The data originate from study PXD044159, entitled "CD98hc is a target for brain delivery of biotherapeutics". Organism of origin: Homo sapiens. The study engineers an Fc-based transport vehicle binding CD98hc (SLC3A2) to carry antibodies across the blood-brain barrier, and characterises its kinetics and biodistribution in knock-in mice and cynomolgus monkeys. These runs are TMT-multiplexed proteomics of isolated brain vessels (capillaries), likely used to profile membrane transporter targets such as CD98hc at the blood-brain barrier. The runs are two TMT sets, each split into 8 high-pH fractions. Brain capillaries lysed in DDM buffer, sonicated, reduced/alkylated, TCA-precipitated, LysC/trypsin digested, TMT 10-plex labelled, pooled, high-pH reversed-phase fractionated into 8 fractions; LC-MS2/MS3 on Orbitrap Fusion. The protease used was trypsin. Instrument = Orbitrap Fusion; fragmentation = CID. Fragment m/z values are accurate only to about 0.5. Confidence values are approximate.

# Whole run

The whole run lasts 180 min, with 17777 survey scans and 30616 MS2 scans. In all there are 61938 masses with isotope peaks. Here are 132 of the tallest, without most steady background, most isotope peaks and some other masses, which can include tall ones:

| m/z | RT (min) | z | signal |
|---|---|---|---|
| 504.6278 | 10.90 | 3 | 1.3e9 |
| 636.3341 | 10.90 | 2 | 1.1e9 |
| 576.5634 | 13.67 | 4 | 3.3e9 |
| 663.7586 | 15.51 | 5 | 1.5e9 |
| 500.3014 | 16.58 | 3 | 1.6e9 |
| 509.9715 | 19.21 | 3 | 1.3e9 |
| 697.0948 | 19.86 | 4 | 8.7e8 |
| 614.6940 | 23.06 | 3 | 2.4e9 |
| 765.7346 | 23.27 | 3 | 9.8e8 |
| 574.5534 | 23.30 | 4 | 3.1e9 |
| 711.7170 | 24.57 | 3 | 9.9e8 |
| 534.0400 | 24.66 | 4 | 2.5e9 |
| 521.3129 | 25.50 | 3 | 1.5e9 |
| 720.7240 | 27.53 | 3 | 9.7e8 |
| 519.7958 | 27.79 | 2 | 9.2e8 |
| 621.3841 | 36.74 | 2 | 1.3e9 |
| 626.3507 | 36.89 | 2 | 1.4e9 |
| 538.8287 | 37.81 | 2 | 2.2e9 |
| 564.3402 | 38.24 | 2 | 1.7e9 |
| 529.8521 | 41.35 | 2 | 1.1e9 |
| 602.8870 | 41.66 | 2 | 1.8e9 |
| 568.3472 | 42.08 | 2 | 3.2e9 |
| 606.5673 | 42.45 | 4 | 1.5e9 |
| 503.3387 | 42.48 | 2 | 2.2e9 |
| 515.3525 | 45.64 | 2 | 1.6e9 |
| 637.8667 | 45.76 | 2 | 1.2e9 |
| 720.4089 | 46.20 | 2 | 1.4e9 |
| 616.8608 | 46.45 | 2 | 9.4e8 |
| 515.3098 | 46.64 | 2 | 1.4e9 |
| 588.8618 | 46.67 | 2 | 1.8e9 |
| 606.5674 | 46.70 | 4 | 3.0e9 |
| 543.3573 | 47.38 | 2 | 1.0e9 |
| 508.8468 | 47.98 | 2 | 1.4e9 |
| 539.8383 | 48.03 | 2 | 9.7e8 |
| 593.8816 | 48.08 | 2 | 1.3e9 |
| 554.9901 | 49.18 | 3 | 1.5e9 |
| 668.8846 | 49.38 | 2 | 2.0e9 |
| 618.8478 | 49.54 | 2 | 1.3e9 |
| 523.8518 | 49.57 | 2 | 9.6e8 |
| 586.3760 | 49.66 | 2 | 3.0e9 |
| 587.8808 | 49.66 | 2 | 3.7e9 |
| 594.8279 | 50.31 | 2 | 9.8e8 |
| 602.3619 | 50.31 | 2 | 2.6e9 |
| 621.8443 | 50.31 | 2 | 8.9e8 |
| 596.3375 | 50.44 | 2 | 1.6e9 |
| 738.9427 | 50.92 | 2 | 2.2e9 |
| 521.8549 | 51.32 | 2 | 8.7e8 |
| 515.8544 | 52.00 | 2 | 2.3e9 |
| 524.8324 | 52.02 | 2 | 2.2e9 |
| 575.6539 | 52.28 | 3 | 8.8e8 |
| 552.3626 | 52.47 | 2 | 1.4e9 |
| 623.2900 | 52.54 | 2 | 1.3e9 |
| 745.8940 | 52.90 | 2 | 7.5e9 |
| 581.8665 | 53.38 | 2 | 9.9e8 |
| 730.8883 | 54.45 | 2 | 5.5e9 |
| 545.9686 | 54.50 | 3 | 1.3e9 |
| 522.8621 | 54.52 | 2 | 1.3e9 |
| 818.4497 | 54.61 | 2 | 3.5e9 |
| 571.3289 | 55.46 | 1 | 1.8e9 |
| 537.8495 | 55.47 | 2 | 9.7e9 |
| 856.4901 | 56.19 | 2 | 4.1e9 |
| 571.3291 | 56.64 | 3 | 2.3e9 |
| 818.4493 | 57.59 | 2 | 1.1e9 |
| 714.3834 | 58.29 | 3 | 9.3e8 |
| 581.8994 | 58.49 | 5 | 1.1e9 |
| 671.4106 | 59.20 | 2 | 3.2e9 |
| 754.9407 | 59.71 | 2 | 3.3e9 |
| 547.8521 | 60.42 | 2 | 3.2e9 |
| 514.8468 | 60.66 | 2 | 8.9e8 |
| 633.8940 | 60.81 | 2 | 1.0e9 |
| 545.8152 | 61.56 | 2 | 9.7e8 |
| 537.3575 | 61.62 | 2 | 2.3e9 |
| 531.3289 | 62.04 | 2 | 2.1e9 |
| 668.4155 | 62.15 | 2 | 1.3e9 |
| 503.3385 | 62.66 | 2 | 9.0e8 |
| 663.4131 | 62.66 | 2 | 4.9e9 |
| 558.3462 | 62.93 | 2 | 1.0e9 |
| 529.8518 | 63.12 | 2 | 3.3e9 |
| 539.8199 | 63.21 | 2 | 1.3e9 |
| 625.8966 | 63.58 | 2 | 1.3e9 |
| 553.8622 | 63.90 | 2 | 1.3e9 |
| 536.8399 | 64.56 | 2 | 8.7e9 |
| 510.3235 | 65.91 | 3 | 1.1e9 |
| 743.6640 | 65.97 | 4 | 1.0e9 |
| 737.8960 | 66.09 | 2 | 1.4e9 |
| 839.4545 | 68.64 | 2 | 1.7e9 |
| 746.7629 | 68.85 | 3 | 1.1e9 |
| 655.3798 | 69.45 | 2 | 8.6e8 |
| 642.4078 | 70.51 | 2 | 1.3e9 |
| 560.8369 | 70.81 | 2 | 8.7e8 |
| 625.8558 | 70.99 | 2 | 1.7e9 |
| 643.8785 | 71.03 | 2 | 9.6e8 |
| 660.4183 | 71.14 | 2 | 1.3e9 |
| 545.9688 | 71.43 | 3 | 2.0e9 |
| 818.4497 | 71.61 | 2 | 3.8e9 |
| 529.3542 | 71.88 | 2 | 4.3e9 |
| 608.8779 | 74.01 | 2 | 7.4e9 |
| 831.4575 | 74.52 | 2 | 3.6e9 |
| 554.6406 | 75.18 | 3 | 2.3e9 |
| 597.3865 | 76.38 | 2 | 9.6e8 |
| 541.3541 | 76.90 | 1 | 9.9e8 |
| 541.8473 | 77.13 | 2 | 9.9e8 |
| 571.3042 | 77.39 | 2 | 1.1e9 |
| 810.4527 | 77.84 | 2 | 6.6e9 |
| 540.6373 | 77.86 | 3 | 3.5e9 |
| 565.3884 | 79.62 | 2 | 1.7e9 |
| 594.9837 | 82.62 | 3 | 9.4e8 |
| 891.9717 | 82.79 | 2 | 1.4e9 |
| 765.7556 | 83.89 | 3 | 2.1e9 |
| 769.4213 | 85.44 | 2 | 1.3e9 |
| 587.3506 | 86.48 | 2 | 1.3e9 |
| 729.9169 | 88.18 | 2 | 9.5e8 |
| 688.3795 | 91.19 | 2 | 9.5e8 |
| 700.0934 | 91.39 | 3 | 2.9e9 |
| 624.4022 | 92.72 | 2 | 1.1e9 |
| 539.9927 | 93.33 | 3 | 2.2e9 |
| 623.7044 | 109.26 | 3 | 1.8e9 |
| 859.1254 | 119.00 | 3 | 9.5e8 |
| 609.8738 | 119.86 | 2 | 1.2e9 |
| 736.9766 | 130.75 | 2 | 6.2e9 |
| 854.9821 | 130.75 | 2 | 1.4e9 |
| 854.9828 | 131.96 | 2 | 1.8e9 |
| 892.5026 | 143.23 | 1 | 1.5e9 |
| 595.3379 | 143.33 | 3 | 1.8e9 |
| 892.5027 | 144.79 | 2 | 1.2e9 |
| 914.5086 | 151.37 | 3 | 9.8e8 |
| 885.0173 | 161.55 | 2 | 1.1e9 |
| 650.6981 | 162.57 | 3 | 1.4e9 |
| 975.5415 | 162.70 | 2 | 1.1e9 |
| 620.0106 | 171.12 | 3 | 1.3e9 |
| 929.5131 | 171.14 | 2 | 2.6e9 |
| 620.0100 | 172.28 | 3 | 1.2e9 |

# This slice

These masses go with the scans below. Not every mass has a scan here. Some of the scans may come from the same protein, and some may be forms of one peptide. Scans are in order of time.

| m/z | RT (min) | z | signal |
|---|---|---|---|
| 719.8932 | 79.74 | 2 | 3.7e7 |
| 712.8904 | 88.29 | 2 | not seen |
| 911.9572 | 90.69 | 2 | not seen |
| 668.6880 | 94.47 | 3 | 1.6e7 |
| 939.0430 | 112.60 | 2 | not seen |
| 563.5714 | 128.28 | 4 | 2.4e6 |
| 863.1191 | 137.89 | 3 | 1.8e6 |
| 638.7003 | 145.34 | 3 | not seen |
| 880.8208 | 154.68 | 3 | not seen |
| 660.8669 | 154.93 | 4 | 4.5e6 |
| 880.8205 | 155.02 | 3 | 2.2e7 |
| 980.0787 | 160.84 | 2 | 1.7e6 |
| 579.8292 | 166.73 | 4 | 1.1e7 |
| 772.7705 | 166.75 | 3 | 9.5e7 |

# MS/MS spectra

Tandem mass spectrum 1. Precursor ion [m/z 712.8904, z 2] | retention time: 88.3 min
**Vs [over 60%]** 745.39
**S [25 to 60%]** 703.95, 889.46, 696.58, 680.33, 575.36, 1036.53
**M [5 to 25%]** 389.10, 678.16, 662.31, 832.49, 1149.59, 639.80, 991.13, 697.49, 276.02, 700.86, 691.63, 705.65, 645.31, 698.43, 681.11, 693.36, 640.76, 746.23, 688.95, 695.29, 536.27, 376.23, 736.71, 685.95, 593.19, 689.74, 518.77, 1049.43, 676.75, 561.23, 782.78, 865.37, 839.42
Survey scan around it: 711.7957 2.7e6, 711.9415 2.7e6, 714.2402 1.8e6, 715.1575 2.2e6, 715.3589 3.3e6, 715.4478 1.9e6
Fragment annotation:
276.02  b2+
376.23  y1+
389.10  b3+
518.77  y8++
536.27  b4+
561.23  y3+
575.36  y9++
593.19  b5+
662.31  b6-H2O+
680.33  b6+
703.95  p-H2O++
745.39  y5+
746.23  y5+ isotope
832.49  y6+
889.46  y7+
1036.53  y8+
1049.43  b10+
1149.59  y9+
Proposed peptides:
* FQLFGSPSGQK(+229.16) | 0.99
Source protein: Lactotransferrin (LTF, P02788)

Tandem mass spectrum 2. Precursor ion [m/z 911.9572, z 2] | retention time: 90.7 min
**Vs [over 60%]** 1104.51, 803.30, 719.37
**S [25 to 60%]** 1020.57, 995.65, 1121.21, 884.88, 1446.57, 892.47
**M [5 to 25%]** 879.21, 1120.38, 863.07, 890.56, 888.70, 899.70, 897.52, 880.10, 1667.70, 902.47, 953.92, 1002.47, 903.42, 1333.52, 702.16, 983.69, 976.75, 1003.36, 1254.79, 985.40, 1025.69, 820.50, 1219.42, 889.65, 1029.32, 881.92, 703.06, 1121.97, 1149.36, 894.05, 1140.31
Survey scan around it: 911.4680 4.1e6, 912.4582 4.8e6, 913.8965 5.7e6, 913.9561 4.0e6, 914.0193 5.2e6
Fragment annotation:
719.37  b4+
803.30  y6+
820.50  b5+
985.40  y8-H2O+
1002.47  b7-H2O+
1020.57  b7+
1104.51  y9+
1219.42  y10+
1333.52  y11+
1446.57  y12+
Proposed peptides:
* (+229.16)-FLNDTSLPHSC(+57.02)FR | 0.99
Source protein: Unconventional myosin-Ib (MYO1B, O43795)

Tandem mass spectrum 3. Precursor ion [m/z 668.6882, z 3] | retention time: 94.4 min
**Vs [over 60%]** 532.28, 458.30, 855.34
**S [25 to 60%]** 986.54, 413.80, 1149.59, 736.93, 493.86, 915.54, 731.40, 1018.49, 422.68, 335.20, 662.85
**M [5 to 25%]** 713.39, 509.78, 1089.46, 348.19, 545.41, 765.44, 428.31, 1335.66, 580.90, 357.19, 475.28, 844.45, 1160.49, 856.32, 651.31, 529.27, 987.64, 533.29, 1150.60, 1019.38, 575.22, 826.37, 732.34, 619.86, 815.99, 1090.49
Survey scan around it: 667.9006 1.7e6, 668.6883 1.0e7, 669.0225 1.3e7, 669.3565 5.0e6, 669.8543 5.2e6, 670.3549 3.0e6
Fragment annotation:
335.20  y6++
357.19  y3-NH3+
422.68  b6++
428.31  y7++
458.30  b7++ or y4-NH3+
475.28  y4+
493.86  b8++
509.78  y8++
529.27  b3+
532.28  y5+
533.29  y5+ isotope
545.41  y9++
575.22  b9++
580.90  y10++
651.31  y6-H2O+
662.85  p-H2O+++
713.39  b5-H2O+
731.40  b5+
732.34  b5+ isotope
736.93  b11++
765.44  b12++
815.99  b13++
826.37  b6-H2O+
844.45  b6+
855.34  y7+
856.32  y7+ isotope
915.54  b7+ or b15++
986.54  b8+
987.64  b8+ isotope
1018.49  y8+
1019.38  y8+ isotope
1089.46  y9+
1090.49  y9+ isotope
1149.59  b9+
1150.60  b9+ isotope
1160.49  y10+
1335.66  b10+
Proposed peptides:
* (+229.16)-EAVTTIAAYWHGTQAR | 0.99
Source protein: Unconventional myosin-Ib (MYO1B, O43795)

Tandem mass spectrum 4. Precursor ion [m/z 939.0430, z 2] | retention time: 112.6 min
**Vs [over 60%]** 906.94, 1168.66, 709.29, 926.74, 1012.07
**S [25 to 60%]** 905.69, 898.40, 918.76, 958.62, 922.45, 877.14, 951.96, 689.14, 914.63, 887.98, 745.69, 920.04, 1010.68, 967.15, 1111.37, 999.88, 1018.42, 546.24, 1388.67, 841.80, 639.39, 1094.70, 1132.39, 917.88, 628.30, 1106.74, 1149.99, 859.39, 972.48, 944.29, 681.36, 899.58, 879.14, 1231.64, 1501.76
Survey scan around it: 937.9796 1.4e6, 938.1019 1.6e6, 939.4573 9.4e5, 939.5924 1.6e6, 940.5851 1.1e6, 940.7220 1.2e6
Fragment annotation:
546.24  b3+
628.30  y4-H2O+
681.36  a4+
709.29  b4+
859.39  y6+
972.48  y7+
1018.42  b7+
1132.39  b8+
1168.66  y9+
1231.64  b9+
1388.67  y11+
1501.76  b12+
Proposed peptides:
* (+229.16)-QMGYPVLNVNGVK(+229.16) | 0.99
Source protein: Glutamyl aminopeptidase (ENPEP, Q07075)

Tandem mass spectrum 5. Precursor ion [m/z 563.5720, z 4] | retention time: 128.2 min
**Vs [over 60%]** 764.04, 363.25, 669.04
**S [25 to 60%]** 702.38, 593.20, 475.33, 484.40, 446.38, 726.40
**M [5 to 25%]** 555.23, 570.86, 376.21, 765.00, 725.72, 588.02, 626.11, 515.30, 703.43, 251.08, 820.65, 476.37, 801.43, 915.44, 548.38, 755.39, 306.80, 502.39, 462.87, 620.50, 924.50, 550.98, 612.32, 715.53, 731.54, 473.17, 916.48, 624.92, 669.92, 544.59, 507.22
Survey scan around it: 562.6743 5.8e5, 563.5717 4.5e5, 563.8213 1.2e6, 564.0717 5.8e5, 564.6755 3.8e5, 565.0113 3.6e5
Fragment annotation:
306.80  y3++
363.25  y4++
376.21  y1+
446.38  y9+++
475.33  y2+
484.40  y10+++
502.39  y6++
507.22  b7++
555.23  b3+
570.86  y7++
593.20  b13+++
612.32  y3+
620.50  y8++
624.92  b9++
626.11  b14+++
669.04  y9++
702.38  b4+
703.43  b4+ isotope
726.40  y10++
755.39  b11-NH3++ or b11-H2O++
764.04  b11++
801.43  b5+
820.65  b12++
915.44  b6+
916.48  b6+ isotope
Proposed peptides:
* (+229.16)-LPDFVNPVHYDLHVK(+229.16) | 0.99
Source protein: Glutamyl aminopeptidase (ENPEP, Q07075)

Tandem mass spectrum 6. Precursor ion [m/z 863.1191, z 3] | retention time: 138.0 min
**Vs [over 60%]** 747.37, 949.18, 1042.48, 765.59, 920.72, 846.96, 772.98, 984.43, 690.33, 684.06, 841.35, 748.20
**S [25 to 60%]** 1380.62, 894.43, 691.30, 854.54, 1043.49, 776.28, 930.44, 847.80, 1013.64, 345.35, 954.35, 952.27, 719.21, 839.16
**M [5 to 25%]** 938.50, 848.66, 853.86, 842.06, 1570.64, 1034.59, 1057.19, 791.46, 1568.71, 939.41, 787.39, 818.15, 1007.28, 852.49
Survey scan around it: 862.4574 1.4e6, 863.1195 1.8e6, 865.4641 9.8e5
Fragment annotation:
684.06  b12++
690.33  y4+
747.37  y5+
748.20  y5+ isotope
765.59  b13++
772.98  y11++
846.96  b14++
894.43  y6+
920.72  b15++
949.18  b16++
1042.48  b9+
1043.49  b9+ isotope
Proposed peptides:
* (+229.16)-QLGSAGEGLPQVYYFGPC(+57.02)GK(+229.16) picked at isotope +1 | 0.90
Source protein: Casein kinase I isoform gamma-1 (CSNK1G1, Q9HCP0)

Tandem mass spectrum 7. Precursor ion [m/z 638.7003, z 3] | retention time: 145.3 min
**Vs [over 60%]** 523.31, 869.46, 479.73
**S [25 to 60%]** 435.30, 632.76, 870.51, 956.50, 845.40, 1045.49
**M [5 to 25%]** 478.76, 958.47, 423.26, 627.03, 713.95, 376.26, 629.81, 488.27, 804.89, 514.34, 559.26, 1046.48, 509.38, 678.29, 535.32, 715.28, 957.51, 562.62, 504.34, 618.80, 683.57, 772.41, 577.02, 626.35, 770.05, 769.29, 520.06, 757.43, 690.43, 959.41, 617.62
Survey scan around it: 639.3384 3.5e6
Fragment annotation:
423.26  b7++
435.30  y9++
478.76  y10++
479.73  b8++
488.27  y4+
514.34  b9-H2O++
523.31  b9++
535.32  y11++
559.26  y5+
632.76  p-H2O+++
678.29  b13++
713.95  b14++
715.28  y7+
772.41  y8+
804.89  b16-H2O++
845.40  b7+
869.46  y9+
956.50  y10+
957.51  y10+ isotope
958.47  b8+
959.41  b8+ isotope
1045.49  b9+
1046.48  b9+ isotope
Proposed peptides:
* (+229.16)-TLGSEGALSPGGVASLLR | 0.90
Source protein: Complement C4-B (C4B, P0C0L5) (or a close relative)

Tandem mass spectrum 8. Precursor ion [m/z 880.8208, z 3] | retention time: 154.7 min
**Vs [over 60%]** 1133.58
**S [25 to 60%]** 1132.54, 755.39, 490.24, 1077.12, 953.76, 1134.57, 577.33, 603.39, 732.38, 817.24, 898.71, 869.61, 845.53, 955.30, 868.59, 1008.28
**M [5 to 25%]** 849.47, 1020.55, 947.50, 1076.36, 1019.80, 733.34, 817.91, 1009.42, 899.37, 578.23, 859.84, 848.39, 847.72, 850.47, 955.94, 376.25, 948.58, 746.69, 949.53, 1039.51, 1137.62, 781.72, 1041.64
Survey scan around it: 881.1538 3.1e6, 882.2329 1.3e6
Fragment annotation:
376.25  y1+
490.24  y2+
577.33  b3+
603.39  y3+
732.38  y4+
755.39  y11++
817.24  b14++
845.53  y5+
847.72  y13++
848.39  b6+
898.71  b15++
947.50  b7+
948.58  b7+ isotope
955.30  b16++
1019.80  b17++
1076.36  b18++
1132.54  b9+
1133.58  b19++
Proposed peptides:
* (+229.16)-ALYPSSVGQPFQGAYLEINK(+229.16) | 0.99
Source protein: Unconventional myosin-Ib (MYO1B, O43795)

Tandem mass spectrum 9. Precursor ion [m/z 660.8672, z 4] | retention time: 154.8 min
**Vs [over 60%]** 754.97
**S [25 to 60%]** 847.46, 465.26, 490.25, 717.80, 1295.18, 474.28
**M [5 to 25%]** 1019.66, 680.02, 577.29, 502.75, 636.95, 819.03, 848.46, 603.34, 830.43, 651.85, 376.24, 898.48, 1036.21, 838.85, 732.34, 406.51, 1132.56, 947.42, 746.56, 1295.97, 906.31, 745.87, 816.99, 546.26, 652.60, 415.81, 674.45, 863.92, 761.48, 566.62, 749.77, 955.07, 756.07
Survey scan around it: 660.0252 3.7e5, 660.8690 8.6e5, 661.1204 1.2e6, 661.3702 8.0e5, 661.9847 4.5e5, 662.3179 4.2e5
Same neutral mass as scan 8, in a different charge state and at about the same time. Recurring here: scan 8's b16++, b17++, y1+, y2+, y3+, y4+, y11++ and y13++.
Fragment annotation:
376.24  y1+
474.28  b7++
490.25  y2+
502.75  b8++
577.29  b3+
603.34  y3+
674.45  b4+
680.02  b11-H2O++
732.34  y4+
745.87  y11-H2O++
754.97  y11++
761.48  b5+
816.99  b14++
819.03  y12++
830.43  b6-H2O+
838.85  y13-NH3++ or y13-H2O++
847.46  y13++
898.48  b15++
947.42  b7+
955.07  b16++
1019.66  b17++
1132.56  b9+
Proposed peptides:
* (+229.16)-ALYPSSVGQPFQGAYLEINK(+229.16) | 0.99
Source protein: Unconventional myosin-Ib (MYO1B, O43795)

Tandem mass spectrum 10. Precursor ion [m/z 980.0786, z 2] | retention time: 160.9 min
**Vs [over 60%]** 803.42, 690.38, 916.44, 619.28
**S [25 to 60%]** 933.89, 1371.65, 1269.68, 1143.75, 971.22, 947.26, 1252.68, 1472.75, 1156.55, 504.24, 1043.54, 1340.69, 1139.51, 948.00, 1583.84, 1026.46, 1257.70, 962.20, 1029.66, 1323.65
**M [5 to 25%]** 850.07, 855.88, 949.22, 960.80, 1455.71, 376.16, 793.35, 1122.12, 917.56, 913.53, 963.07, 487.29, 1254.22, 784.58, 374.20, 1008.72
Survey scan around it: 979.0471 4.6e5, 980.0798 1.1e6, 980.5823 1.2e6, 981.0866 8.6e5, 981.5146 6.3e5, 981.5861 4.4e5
Fragment annotation:
374.20  b3+
376.16  y1+
487.29  b4+
504.24  y2+
619.28  y3+
690.38  y4+
784.58  y12-H2O++
793.35  y12++
803.42  y5+
850.07  y13++
913.53  b8-NH3+
916.44  y6+
917.56  y6+ isotope
971.22  p-H2O++
1026.46  b9-NH3+
1029.66  y7+
1043.54  b9+
1143.75  y8+
1156.55  b10+
1252.68  b11-NH3+
1257.70  y9+
1269.68  b11+
1323.65  b12-NH3+
1340.69  b12+
1371.65  y10+
1455.71  b13+
1472.75  y11+
1583.84  b14+
Proposed peptides:
* IFLLTNNNLLLADQK(+229.16) | 0.99
Source protein: Unconventional myosin-Ib (MYO1B, O43795)

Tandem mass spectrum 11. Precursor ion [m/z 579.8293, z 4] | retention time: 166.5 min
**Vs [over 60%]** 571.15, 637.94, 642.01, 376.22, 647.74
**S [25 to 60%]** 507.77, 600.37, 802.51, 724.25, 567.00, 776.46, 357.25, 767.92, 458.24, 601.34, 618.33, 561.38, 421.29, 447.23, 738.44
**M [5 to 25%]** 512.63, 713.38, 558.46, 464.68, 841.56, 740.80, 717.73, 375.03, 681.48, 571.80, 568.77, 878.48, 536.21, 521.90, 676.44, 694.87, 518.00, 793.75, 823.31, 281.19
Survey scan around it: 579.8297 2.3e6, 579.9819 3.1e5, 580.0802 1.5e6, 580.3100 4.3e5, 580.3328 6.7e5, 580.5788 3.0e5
Fragment annotation:
281.19  y3++
376.22  y1+
447.23  y2+
521.90  b7++
561.38  y3+ or b8-H2O++
600.37  b3+ or y4-H2O+
618.33  y4+
637.94  y10++
676.44  b10++
694.87  y11++
713.38  b4+
738.44  y12++
740.80  b11++
776.46  b12++
802.51  y13++
878.48  b14++
Proposed peptides:
* (+229.16)-EQLLQSNPVLEAFGNAK(+229.16) | 0.99
Source protein: Unconventional myosin-Ib (MYO1B, O43795) (or a close relative)

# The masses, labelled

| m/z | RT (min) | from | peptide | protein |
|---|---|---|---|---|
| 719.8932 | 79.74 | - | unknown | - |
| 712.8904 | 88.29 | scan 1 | FQLFGSPSGQK(+229.16) | LTF |
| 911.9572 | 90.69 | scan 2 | (+229.16)-FLNDTSLPHSC(+57.02)FR | MYO1B |
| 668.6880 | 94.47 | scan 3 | (+229.16)-EAVTTIAAYWHGTQAR | MYO1B |
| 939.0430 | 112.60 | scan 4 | (+229.16)-QMGYPVLNVNGVK(+229.16) | ENPEP |
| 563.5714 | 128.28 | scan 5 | (+229.16)-LPDFVNPVHYDLHVK(+229.16) | ENPEP |
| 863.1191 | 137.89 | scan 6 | (+229.16)-QLGSAGEGLPQVYYFGPC(+57.02)GK(+229.16) picked at isotope +1 | CSNK1G1 |
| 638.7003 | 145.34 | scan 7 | (+229.16)-TLGSEGALSPGGVASLLR | C4B (or a close relative) |
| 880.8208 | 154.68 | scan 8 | (+229.16)-ALYPSSVGQPFQGAYLEINK(+229.16) | MYO1B |
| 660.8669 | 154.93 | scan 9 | (+229.16)-ALYPSSVGQPFQGAYLEINK(+229.16) | MYO1B |
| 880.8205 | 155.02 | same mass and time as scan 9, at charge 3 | (+229.16)-ALYPSSVGQPFQGAYLEINK(+229.16) | MYO1B |
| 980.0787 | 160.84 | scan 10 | IFLLTNNNLLLADQK(+229.16) | MYO1B |
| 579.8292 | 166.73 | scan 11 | (+229.16)-EQLLQSNPVLEAFGNAK(+229.16) | MYO1B (or a close relative) |
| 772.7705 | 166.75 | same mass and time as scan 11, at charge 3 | (+229.16)-EQLLQSNPVLEAFGNAK(+229.16) | MYO1B (or a close relative) |

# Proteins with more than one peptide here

- Scans 2, 3, 8, 9, 10 and 11: 5 peptides of Unconventional myosin-Ib (MYO1B, O43795). These scans cover residues 140-156, 499-511, 781-796, 953-972 and 1007-1021 of its 1136 residues. 1 of the peptides could also come from a close relative.
- Scans 4 and 5: 2 peptides of Glutamyl aminopeptidase (ENPEP, Q07075). These scans cover residues 93-107 and 541-553 of its 957 residues.